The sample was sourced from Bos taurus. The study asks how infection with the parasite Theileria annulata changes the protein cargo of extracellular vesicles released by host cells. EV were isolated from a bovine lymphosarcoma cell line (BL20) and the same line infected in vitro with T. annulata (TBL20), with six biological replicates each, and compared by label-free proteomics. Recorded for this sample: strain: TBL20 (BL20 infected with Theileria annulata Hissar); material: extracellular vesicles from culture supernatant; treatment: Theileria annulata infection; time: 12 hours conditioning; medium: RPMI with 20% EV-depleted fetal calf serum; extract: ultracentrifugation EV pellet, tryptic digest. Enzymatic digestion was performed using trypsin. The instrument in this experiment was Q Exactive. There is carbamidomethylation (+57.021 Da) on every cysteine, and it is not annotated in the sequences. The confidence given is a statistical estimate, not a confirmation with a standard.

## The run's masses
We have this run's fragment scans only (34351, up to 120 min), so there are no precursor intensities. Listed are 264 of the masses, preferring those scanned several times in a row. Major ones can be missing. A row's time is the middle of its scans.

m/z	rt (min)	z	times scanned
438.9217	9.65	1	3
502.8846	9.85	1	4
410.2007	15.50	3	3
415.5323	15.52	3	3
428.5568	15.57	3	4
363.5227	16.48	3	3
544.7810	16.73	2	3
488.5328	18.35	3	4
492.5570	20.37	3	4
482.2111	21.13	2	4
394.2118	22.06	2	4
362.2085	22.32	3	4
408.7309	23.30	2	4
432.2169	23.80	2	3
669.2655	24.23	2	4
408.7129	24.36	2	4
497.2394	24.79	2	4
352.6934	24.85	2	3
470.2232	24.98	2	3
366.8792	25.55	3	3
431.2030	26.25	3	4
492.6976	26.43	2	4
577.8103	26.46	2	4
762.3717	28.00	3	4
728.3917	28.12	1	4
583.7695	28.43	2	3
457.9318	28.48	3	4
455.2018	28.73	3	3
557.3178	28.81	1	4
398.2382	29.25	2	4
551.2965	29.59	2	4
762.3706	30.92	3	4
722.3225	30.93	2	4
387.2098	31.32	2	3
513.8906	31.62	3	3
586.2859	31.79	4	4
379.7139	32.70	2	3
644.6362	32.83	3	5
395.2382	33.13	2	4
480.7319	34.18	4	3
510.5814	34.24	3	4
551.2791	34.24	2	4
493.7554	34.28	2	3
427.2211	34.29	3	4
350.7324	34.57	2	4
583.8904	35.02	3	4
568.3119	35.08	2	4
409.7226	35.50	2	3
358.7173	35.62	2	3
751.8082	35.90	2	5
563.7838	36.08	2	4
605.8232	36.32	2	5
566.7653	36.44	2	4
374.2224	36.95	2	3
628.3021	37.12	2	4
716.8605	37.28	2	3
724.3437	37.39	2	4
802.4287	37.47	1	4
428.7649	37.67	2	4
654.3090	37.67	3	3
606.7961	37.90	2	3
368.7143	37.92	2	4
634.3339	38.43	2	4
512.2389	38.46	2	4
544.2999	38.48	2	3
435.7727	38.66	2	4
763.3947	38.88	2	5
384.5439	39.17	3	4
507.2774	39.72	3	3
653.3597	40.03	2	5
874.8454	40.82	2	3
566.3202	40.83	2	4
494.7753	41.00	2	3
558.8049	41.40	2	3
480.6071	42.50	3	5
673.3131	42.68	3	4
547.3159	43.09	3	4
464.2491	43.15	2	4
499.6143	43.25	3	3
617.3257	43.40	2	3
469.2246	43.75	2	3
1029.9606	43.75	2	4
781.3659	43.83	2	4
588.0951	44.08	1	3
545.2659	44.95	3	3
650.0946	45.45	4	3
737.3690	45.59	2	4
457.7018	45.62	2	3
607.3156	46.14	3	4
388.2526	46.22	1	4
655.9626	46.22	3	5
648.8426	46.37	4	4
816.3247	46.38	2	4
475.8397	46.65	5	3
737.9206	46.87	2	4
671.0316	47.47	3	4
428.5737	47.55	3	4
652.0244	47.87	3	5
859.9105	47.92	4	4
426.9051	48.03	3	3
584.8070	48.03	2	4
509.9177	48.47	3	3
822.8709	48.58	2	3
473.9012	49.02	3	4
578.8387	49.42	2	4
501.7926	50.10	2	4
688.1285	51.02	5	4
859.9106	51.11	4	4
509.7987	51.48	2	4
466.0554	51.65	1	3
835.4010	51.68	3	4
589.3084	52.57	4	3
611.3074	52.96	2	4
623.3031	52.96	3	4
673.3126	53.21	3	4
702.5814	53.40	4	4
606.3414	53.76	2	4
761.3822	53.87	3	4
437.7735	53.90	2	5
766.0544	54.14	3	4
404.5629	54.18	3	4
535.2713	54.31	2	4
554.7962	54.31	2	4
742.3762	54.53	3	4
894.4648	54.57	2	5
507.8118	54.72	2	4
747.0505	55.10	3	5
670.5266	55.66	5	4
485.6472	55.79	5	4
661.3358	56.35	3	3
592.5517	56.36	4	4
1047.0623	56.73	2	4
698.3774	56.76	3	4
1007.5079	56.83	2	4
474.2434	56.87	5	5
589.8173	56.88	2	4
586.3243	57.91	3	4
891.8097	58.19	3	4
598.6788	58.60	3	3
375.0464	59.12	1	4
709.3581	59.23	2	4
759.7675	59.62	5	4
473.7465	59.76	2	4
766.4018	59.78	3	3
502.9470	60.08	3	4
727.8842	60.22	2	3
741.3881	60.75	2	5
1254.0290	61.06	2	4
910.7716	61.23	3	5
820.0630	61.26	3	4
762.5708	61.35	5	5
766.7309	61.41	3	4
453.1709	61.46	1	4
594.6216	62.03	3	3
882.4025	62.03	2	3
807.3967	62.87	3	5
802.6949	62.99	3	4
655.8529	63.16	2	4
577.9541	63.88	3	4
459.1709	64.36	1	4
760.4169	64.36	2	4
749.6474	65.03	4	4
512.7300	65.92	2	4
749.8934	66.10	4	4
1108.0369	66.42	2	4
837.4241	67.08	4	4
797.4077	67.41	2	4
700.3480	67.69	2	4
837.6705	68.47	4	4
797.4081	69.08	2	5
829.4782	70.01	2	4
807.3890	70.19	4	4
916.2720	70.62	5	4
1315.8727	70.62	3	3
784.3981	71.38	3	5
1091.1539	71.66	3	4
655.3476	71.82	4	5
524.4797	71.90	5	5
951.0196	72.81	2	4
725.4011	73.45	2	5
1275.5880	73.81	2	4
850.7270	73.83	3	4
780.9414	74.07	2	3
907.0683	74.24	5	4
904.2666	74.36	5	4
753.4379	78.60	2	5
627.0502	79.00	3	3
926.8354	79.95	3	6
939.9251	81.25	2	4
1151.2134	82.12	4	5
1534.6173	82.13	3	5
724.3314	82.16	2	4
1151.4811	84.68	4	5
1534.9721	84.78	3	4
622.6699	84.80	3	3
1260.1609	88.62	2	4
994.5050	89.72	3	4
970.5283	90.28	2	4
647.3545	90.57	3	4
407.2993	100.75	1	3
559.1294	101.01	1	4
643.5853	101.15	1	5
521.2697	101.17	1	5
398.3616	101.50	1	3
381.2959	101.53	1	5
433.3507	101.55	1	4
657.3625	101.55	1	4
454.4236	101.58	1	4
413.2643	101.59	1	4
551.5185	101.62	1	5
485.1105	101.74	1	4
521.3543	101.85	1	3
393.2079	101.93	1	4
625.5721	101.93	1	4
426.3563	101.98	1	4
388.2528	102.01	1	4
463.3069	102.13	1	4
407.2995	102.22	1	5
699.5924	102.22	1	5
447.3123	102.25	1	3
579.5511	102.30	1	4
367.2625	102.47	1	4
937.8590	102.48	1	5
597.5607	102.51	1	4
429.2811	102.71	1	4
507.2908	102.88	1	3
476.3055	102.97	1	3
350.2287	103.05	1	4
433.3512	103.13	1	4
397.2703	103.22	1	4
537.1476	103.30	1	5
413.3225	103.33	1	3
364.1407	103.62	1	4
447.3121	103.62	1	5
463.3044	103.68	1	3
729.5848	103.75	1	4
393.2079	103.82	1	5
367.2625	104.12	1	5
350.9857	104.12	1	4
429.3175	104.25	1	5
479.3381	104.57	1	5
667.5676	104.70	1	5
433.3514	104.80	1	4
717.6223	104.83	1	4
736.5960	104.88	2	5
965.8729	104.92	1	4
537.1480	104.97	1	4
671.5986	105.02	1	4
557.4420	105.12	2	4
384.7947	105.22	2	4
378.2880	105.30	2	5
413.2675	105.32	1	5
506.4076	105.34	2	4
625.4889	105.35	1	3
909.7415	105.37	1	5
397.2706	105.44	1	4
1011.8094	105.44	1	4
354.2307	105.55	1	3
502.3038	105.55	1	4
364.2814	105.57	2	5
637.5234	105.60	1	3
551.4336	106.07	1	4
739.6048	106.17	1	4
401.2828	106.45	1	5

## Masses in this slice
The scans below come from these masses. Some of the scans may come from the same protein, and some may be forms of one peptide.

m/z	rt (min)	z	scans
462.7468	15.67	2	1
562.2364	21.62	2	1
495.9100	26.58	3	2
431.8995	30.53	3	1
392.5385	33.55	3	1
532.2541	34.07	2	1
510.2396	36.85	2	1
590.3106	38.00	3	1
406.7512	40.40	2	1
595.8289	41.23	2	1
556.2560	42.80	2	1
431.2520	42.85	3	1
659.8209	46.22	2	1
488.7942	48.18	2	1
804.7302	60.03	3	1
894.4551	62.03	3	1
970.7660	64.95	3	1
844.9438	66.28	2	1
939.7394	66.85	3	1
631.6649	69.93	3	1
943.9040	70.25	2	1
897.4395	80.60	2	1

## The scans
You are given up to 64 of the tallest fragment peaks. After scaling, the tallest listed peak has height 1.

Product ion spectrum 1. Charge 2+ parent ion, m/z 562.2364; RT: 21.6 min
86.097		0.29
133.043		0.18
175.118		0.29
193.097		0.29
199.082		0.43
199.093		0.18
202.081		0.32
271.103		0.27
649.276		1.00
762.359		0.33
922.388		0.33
Best hit: SNCISEEER
Posterior probability: 0.99
Protein: IQ motif containing GTPase activating protein 2 (IQGAP2, A0AAA9TLU6)
What each peak is: {"y5+": 649.28, "y6+": 762.36, "y7+": 922.39, "b2+": 202.08, "y1+": 175.12, "Imm-L/I": 86.10, "Imm-C(cam)": 133.04}

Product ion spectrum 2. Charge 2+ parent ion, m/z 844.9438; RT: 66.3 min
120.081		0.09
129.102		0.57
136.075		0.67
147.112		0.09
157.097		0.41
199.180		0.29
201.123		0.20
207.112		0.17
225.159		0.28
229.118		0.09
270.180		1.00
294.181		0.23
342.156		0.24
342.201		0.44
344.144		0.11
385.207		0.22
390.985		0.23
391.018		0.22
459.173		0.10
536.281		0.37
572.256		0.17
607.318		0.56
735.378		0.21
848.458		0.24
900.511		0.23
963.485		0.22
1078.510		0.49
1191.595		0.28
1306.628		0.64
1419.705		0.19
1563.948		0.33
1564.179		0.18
Best hit: GVLLDIDDLQANQFK
Posterior probability: 0.99
Protein: IQ motif containing GTPase activating protein 2 (IQGAP2, A0AAA9TLU6)
What each peak is: {"b3+": 270.18, "y11+": 1306.63, "a2+": 129.10, "y5+": 607.32, "y9+": 1078.51, "int. LLD": 342.20, "b2+": 157.10, "y4+": 536.28, "y10+": 1191.60, "y7+": 848.46, "y2+": 294.18, "y8+": 963.49, "y6+": 735.38, "int. LD-CO": 201.12, "y12+": 1419.71, "int. DID": 344.14, "int. DIDD": 459.17, "int. LD": 229.12, "y1+": 147.11, "Imm-F": 120.08}

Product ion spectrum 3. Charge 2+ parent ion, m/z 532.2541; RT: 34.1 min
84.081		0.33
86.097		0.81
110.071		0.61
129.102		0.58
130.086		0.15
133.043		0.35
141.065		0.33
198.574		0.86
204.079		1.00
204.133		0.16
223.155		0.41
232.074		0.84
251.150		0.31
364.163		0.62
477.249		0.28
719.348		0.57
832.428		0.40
Best hit: CAIGNALCGK
Posterior probability: 0.99
Protein: ADAM metallopeptidase domain 9 (ADAM9, A0ABI0NXJ6)
What each peak is: {"a2+": 204.08, "b2+": 232.07, "Imm-L/I": 86.10, "y3+": 364.16, "y1-H2O+": 129.10, "y7+": 719.35, "y8+": 832.43, "a1+": 133.04, "Imm-K-NH3": 84.08, "y4+": 477.25, "y2+": 204.13, "y1-NH3+": 130.09}

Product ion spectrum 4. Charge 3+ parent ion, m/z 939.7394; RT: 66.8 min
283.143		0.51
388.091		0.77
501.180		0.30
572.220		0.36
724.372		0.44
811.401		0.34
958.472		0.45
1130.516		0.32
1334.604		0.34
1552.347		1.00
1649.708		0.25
Best hit: FYEEEENGGIWEGFGDFSPTDVHR
Posterior probability: 0.90
Protein: Nuclear factor NF-kappa-B p105 subunit (NFKB1, A0AAA9T8S7)
What each peak is: {"a2+": 283.14, "y8+": 958.47, "y6+": 724.37, "y12+": 1334.60, "y7+": 811.40, "y10+": 1130.52, "y14+": 1649.71}

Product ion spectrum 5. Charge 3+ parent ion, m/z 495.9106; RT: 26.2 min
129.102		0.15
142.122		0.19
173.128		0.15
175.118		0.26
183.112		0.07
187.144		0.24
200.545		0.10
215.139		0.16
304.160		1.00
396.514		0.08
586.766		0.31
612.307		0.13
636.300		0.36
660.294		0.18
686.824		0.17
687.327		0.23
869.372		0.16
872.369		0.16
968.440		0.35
Best hit: LTVGSRPDGSPDER
Posterior probability: 0.99
Protein: Transient receptor potential cation channel subfamily V member 2 (TRPV2, Q5EA32)
What each peak is: {"y2+": 304.16, "y12++": 636.30, "y11++": 586.77, "y1+": 175.12, "a2+": 187.14, "y13++ iso1": 687.33, "y6+": 660.29, "y13++": 686.82, "y8+": 872.37, "b2+": 215.14}

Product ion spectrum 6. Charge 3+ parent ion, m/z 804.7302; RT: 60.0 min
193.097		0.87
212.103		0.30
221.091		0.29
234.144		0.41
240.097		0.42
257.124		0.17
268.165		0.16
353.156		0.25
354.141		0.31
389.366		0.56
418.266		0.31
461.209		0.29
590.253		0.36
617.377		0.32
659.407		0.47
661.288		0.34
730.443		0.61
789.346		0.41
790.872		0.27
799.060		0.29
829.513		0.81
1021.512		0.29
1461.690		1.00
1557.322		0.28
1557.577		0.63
Best hit: GYNPGLLVHPDLAYLQAEGGGDR
Posterior probability: 0.90
Protein: Nuclear factor NF-kappa-B p105 subunit (NFKB1, A0AAA9T8S7)
What each peak is: {"y14+": 1461.69, "a2+": 193.10, "y8+": 789.35, "y6+": 590.25, "y7+": 661.29, "int. PGLLVH": 617.38, "y5+": 461.21, "b2+": 221.09, "p-NH3+++": 799.06, "y15-H2O++": 790.87, "int. PGL": 268.17}

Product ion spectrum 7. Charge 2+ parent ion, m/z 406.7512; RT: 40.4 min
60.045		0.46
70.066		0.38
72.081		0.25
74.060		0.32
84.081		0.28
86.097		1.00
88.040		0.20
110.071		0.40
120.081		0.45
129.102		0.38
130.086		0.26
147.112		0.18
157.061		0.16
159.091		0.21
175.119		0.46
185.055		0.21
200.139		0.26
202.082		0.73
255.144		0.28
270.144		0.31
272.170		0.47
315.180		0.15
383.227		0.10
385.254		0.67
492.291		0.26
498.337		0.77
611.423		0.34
Best hit: SNLLIPR
Posterior probability: 0.99
Protein: Transient receptor potential cation channel subfamily V member 2 (TRPV2, Q5EA32)
What each peak is: {"Imm-L/I": 86.10, "y4+": 498.34, "b2+": 202.08, "y3+": 385.25, "y2+": 272.17, "a1+": 60.05, "y1+": 175.12, "Imm-P": 70.07, "y5+": 611.42, "y2-NH3+": 255.14, "b2-NH3+": 185.06}

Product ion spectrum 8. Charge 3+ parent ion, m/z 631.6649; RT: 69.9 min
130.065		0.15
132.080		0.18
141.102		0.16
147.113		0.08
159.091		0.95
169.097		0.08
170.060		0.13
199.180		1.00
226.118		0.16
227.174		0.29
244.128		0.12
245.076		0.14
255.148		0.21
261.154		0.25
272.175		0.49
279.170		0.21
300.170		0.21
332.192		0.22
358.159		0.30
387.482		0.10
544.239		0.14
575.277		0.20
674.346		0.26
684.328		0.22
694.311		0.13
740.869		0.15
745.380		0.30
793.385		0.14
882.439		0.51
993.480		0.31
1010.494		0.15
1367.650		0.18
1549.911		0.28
Best hit: ILWLDEIQHAVNEANK
Posterior probability: 0.99
Protein: IQ motif containing GTPase activating protein 2 (IQGAP2, A0AAA9TLU6)
What each peak is: {"a2+": 199.18, "Imm-W": 159.09, "y8+": 882.44, "int. LW-CO": 272.18, "y9-NH3+": 993.48, "int. LDE": 358.16, "y7+": 745.38, "b2+": 227.17, "y6+": 674.35, "y2+": 261.15, "y3+": 332.19, "y12++": 684.33, "int. LW": 300.17, "y5+": 575.28, "y12+": 1367.65, "y9+": 1010.49, "y13++": 740.87, "int. WLDE": 544.24, "int. DE": 245.08, "y2-NH3+": 244.13, "y1+": 147.11}

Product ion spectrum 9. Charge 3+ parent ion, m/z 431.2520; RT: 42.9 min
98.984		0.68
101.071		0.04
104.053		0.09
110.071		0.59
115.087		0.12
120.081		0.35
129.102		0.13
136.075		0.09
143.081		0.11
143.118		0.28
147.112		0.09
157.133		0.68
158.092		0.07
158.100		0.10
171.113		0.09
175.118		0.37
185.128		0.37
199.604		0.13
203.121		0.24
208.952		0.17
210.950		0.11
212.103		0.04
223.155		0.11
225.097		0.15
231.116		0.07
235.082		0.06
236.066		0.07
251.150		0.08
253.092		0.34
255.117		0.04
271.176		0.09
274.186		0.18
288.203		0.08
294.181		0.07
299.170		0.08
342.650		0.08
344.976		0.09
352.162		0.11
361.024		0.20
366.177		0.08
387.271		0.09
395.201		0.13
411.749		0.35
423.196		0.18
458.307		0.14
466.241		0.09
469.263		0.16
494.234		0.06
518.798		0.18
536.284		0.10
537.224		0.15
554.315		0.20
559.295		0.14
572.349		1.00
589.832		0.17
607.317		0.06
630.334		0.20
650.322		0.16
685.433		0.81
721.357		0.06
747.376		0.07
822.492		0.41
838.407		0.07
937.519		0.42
Best hit: LAAVDHINAVIR
Posterior probability: 0.99
Protein: IQ motif containing GTPase activating protein 2 (IQGAP2, A0AAA9TLU6)
What each peak is: {"y5+": 572.35, "y6+": 685.43, "a2+": 157.13, "Imm-H": 110.07, "y8+": 937.52, "y7+": 822.49, "b2+": 185.13, "y1+": 175.12, "y7++": 411.75, "int. DH": 253.09, "int. AV-CO": 143.12, "y10++": 554.32, "int. AVDH": 423.20, "y9++": 518.80, "y11++": 589.83, "y8++": 469.26, "int. DH-CO": 225.10, "y4+": 458.31, "int. AA-CO": 115.09, "int. VDH": 352.16, "int. AA": 143.08, "int. HI-CO": 223.16, "int. AV": 171.11, "y3+": 387.27, "y2-NH3+": 271.18, "int. HI": 251.15, "int. DHI": 366.18, "y2+": 288.20, "int. INA": 299.17, "y1-NH3+": 158.09, "b6+": 607.32}

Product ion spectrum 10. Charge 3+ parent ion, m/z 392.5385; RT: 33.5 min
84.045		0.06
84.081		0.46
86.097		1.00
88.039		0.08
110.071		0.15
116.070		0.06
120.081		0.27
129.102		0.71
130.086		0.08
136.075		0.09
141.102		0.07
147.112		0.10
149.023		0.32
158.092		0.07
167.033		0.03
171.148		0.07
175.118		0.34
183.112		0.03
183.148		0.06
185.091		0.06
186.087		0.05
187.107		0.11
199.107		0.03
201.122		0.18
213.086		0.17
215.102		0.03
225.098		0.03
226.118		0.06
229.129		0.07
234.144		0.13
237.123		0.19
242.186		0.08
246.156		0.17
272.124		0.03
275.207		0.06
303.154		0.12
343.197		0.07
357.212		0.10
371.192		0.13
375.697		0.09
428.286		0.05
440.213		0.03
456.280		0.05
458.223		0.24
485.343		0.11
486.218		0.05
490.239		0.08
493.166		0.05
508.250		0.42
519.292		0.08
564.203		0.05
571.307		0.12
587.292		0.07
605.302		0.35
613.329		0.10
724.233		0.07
Best hit: IKDVDPDFAR
Posterior probability: 0.98
Protein: IQ motif containing GTPase activating protein 2 (IQGAP2, A0AAA9TLU6)
What each peak is: {"Imm-L/I": 86.10, "Imm-K-NH3": 84.08, "y4+": 508.25, "y5+": 605.30, "y1+": 175.12, "Imm-F": 120.08, "int. KDVD": 458.22, "y2+": 246.16, "int. DP": 213.09, "y5++": 303.15, "b5+": 571.31, "int. DV-CO": 187.11, "b3+": 357.21, "b2+": 242.19, "Imm-D": 88.04, "y4-H2O+": 490.24, "y2-NH3+": 229.13, "y5-H2O+": 587.29, "int. KDV": 343.20, "y1-NH3+": 158.09, "int. DP-CO": 185.09, "b4+": 456.28, "a4+": 428.29, "int. DV": 215.10}

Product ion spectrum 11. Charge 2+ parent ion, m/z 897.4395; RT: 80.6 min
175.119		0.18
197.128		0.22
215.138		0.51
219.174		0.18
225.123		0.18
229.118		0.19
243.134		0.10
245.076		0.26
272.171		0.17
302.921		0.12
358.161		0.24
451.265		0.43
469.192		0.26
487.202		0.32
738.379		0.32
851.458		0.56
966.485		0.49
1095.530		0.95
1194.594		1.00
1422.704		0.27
Best hit: EIEDIVEDITADYIR
Posterior probability: 0.99
Protein: IQ motif containing GTPase activating protein 2 (IQGAP2, A0AAA9TLU6)
What each peak is: {"y10+": 1194.59, "y9+": 1095.53, "y7+": 851.46, "a2+": 215.14, "y8+": 966.49, "y3+": 451.27, "b4+": 487.20, "y6+": 738.38, "y12+": 1422.70, "int. ED": 245.08, "b4-H2O+": 469.19, "int. IED": 358.16, "int. DI": 229.12, "y1+": 175.12, "b2-H2O+": 225.12, "b2+": 243.13}

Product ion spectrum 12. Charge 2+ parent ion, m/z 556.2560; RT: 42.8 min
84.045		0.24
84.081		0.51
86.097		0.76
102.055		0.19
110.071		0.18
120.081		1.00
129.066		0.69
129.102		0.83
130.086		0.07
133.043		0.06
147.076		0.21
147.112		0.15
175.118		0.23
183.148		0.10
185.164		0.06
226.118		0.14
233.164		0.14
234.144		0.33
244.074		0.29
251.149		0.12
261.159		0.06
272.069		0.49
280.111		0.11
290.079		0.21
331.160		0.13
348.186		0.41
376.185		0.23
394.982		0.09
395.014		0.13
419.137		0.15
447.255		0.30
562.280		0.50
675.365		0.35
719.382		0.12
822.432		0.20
Best hit: ECFLDVNSK
Posterior probability: 0.99
Protein: ADAM metallopeptidase domain 9 (ADAM9, A0ABI0NXJ6)
What each peak is: {"Imm-F": 120.08, "y1-H2O+": 129.10, "Imm-L/I": 86.10, "Imm-K-NH3": 84.08, "y5+": 562.28, "b2-H2O+": 272.07, "y3+": 348.19, "y6+": 675.37, "y2+": 234.14, "y4+": 447.26, "Imm-E-H2O": 84.05, "int. FLD": 376.19, "b2+": 290.08, "y7+": 822.43, "a1+": 102.06, "y1+": 147.11, "b3-H2O+": 419.14, "int. FL-CO": 233.16, "y3-NH3+": 331.16, "y1-NH3+": 130.09, "Imm-C(cam)": 133.04, "int. FL": 261.16}

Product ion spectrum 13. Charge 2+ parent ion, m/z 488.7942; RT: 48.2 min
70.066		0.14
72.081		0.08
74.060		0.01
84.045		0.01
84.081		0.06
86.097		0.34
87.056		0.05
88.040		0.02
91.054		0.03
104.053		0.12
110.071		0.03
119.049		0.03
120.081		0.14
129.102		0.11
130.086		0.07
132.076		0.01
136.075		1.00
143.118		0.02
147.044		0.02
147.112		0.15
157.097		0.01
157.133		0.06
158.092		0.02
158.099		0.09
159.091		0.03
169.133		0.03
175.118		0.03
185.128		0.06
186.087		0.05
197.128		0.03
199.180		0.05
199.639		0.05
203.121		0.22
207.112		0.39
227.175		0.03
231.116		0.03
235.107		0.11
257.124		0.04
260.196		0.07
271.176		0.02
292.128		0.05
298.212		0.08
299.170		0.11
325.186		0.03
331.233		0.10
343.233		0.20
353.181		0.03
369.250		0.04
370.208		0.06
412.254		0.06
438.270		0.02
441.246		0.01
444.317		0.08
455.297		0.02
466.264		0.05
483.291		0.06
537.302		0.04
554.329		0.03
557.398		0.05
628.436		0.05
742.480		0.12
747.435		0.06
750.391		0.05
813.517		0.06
Best hit: YANALLAIK
Posterior probability: 0.99
Protein: IQ motif containing GTPase activating protein 2 (IQGAP2, A0AAA9TLU6)
What each peak is: {"Imm-Y": 136.08, "a2+": 207.11, "Imm-L/I": 86.10, "y1+": 147.11, "y7+": 742.48, "int. NAL": 299.17, "y1-H2O+": 129.10, "b2+": 235.11, "y3+": 331.23, "y4+": 444.32, "int. ALL": 298.21, "y1-NH3+": 130.09, "y2+": 260.20, "int. AL": 185.13, "Imm-K-NH3": 84.08, "int. AL-CO": 157.13, "y8+": 813.52, "int. ANAL": 370.21, "int. NALL": 412.25, "Imm-N": 87.06, "y6+": 628.44, "y5+": 557.40, "int. AN": 186.09, "int. LL-CO": 199.18, "int. ANA": 257.12, "int. ALLA": 369.25, "int. LL": 227.18, "int. AN-CO": 158.09}

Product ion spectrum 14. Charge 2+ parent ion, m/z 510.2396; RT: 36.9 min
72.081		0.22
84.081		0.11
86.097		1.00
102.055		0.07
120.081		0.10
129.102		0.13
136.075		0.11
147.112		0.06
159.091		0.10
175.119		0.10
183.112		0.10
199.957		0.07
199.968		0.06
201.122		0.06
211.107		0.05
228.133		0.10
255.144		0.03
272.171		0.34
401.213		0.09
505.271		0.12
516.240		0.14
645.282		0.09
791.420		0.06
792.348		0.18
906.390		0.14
Best hit: INFEDEPR
Posterior probability: 0.99
Protein: Anion exchange protein (SLC4A7, A0A3Q1MXN1)
What each peak is: {"Imm-L/I": 86.10, "y2+": 272.17, "y6+": 792.35, "y4+": 516.24, "y7+": 906.39, "y1+": 175.12, "Imm-F": 120.08, "b2+": 228.13, "y3+": 401.21, "y5+": 645.28, "Imm-E": 102.06, "b2-NH3+": 211.11, "y2-NH3+": 255.14}

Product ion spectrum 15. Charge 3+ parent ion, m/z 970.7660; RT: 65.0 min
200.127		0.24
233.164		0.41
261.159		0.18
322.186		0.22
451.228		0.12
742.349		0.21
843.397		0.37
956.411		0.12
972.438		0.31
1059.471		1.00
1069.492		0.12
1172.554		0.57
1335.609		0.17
Best hit: LFEGENEHLSSMNSYLSETYQEFR
Posterior probability: 0.90
Protein: IQ motif containing GTPase activating protein 2 (IQGAP2, A0AAA9TLU6)
What each peak is: {"y8+": 1059.47, "y9+": 1172.55, "a2+": 233.16, "y6+": 843.40, "y7+": 972.44, "y2+": 322.19, "y5+": 742.35, "b2+": 261.16, "y10+": 1335.61, "b9+": 1069.49, "y3+": 451.23, "b8+": 956.41}

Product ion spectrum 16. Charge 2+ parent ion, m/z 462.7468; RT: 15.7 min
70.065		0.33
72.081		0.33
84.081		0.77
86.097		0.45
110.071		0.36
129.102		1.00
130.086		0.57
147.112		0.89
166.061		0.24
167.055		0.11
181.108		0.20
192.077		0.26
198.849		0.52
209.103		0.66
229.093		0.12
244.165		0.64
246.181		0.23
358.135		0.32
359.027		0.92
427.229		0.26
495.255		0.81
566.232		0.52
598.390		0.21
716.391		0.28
Best hit: AHNNEIVK
Posterior probability: 0.99
Protein: IQ motif containing GTPase activating protein 2 (IQGAP2, A0AAA9TLU6)
What each peak is: {"y1-H2O+": 129.10, "y1+": 147.11, "Imm-K-NH3": 84.08, "b2+": 209.10, "y1-NH3+": 130.09, "b5+": 566.23, "Imm-L/I": 86.10, "Imm-H": 110.07, "Imm-V": 72.08, "int. NNE": 358.14, "y6+": 716.39, "y7++": 427.23, "y2+": 246.18, "a2+": 181.11, "int. NN": 229.09}

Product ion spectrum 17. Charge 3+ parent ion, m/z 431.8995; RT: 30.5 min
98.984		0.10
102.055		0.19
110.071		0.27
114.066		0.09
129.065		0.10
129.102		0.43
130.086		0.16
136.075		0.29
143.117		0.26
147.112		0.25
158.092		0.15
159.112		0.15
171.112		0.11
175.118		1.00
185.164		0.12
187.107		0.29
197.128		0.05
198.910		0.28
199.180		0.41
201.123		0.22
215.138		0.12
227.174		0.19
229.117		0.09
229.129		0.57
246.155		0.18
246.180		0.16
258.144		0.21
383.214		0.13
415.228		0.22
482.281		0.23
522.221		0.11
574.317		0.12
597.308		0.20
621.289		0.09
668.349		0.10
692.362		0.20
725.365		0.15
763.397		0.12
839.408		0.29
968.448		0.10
Best hit: LLVENGADVHAR
Posterior probability: 0.99
Protein: Transient receptor potential cation channel subfamily V member 2 (TRPV2, Q5EA32)
What each peak is: {"y1+": 175.12, "y2-NH3+": 229.13, "a2+": 199.18, "y8+": 839.41, "Imm-H": 110.07, "y4+": 482.28, "int. VE-CO": 201.12, "y5+": 597.31, "b2+": 227.17, "Imm-E": 102.06, "y2+": 246.16, "y7+": 725.37, "y1-NH3+": 158.09, "y3+": 383.21, "int. GA": 129.07, "y6+": 668.35, "y9+": 968.45, "int. VE": 229.12}

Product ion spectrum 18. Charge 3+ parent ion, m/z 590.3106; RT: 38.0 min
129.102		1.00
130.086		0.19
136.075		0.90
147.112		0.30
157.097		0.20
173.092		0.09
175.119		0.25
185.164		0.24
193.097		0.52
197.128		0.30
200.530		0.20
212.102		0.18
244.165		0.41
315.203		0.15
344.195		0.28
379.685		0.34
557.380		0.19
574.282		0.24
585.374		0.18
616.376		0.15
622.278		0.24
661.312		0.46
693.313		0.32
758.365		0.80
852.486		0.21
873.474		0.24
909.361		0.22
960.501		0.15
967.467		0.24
Best hit: KIPVFPNGSAPSSGDAPK
Posterior probability: 0.90
Protein: Anion exchange protein (SLC4A7, A0A3Q1MXN1)
What each peak is: {"y1-H2O+": 129.10, "y8+": 758.37, "y7+": 661.31, "y2+": 244.17, "y8++": 379.69, "y1+": 147.11, "int. PVF": 344.20, "y6+": 574.28, "a5+": 557.38, "y1-NH3+": 130.09, "b5+": 585.37, "y3+": 315.20}

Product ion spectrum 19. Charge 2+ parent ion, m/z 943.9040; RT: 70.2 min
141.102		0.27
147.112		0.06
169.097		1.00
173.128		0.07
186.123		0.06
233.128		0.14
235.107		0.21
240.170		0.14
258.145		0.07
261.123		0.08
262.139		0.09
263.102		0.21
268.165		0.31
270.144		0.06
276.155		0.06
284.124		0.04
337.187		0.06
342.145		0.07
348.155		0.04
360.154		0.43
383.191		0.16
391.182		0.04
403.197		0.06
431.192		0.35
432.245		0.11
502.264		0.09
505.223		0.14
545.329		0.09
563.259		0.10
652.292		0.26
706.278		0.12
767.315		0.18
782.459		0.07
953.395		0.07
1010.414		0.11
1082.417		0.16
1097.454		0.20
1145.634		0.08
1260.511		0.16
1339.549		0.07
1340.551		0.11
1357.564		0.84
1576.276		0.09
Best hit: unidentified

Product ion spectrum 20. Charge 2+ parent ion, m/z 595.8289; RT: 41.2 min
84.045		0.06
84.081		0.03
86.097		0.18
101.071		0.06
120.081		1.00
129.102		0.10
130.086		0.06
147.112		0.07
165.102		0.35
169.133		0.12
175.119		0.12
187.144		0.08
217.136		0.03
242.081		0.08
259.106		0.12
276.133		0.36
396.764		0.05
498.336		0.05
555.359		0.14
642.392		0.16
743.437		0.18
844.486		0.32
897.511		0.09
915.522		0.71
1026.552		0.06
Best hit: FQATTSGPLIR
Posterior probability: 0.99
Protein: IQ motif containing GTPase activating protein 2 (IQGAP2, A0AAA9TLU6)
What each peak is: {"Imm-F": 120.08, "y9+": 915.52, "b2+": 276.13, "y8+": 844.49, "Imm-L/I": 86.10, "y7+": 743.44, "y6+": 642.39, "y5+": 555.36, "y1+": 175.12, "b2-NH3+": 259.11, "y9-H2O+": 897.51, "Imm-Q": 101.07, "y10-NH3+": 1026.55, "Imm-Q-NH3": 84.05, "y4+": 498.34}

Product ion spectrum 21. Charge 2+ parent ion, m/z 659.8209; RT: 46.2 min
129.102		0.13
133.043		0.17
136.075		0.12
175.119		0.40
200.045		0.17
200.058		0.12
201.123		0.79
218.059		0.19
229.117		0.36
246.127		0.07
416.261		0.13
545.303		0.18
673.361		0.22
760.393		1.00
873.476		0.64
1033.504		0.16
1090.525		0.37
Best hit: DLGCLSQEQLR
Posterior probability: 0.99
Protein: C-C chemokine receptor type 7 (CCR7, Q5MD62)
What each peak is: {"y6+": 760.39, "a2+": 201.12, "y7+": 873.48, "y1+": 175.12, "y9+": 1090.53, "b2+": 229.12, "y5+": 673.36, "int. GC": 218.06, "y4+": 545.30, "Imm-C(cam)": 133.04, "y8+": 1033.50, "y3+": 416.26}

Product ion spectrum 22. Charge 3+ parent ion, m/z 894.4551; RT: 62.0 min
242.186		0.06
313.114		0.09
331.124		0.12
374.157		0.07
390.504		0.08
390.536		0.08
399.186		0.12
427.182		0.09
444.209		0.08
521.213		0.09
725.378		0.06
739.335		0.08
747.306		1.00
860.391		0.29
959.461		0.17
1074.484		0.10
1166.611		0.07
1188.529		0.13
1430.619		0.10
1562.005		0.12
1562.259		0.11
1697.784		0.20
Best hit: QSDILSVLKPAVGNANDVIPECADR
Posterior probability: 0.90
Protein: IQ motif containing GTPase activating protein 2 (IQGAP2, A0AAA9TLU6)
What each peak is: {"y6+": 747.31, "y7+": 860.39, "y16+": 1697.78, "y8+": 959.46, "y10+": 1188.53, "b3+": 331.12, "y9+": 1074.48, "y13+": 1430.62, "b3-H2O+": 313.11, "b4-NH3+": 427.18, "y4+": 521.21, "b4+": 444.21, "y6++": 374.16, "b7-H2O+": 725.38, "int. LK": 242.19}

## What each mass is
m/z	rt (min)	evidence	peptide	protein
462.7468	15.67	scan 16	AHNNEIVK	IQGAP2
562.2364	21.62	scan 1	SNCISEEER	IQGAP2
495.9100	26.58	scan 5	LTVGSRPDGSPDER	TRPV2
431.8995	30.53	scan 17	LLVENGADVHAR	TRPV2
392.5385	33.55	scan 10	IKDVDPDFAR	IQGAP2
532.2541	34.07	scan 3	CAIGNALCGK	ADAM9
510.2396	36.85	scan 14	INFEDEPR	SLC4A7
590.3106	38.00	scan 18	KIPVFPNGSAPSSGDAPK	SLC4A7
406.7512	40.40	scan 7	SNLLIPR	TRPV2
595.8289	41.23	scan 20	FQATTSGPLIR	IQGAP2
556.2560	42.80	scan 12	ECFLDVNSK	ADAM9
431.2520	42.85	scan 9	LAAVDHINAVIR	IQGAP2
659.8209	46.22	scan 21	DLGCLSQEQLR	CCR7
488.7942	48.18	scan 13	YANALLAIK	IQGAP2
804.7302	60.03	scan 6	GYNPGLLVHPDLAYLQAEGGGDR	NFKB1
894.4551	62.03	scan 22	QSDILSVLKPAVGNANDVIPECADR	IQGAP2
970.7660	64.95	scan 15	LFEGENEHLSSMNSYLSETYQEFR	IQGAP2
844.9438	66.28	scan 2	GVLLDIDDLQANQFK	IQGAP2
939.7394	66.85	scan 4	FYEEEENGGIWEGFGDFSPTDVHR	NFKB1
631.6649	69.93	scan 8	ILWLDEIQHAVNEANK	IQGAP2
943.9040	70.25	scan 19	unassigned	-
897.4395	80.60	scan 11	EIEDIVEDITADYIR	IQGAP2

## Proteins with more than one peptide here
- Scans 1, 2, 8, 9, 10, 11, 13, 15, 16, 20 and 22: 11 peptides of IQ motif containing GTPase activating protein 2 (IQGAP2, A0AAA9TLU6). These scans cover residues 278-286, 308-319, 416-424, 487-496, 519-534, 558-582, 643-657, 671-681, 753-760, 1157-1180 and 1494-1508 of its 1579 residues.
- Scans 3 and 12: 2 peptides of ADAM metallopeptidase domain 9 (ADAM9, A0ABI0NXJ6). These scans cover residues 565-573 and 590-599 of its 848 residues.
- Scans 4 and 6: 2 peptides of Nuclear factor NF-kappa-B p105 subunit (NFKB1, A0AAA9T8S7). These scans cover residues 227-249 and 347-370 of its 1032 residues.
- Scans 5, 7 and 17: 3 peptides of Transient receptor potential cation channel subfamily V member 2 (TRPV2, Q5EA32). These scans cover residues 181-192, 381-387 and 679-692 of its 753 residues.
- Scans 14 and 18: 2 peptides of Anion exchange protein (SLC4A7, A0A3Q1MXN1). These scans cover residues 552-569 and 1237-1244 of its 1254 residues.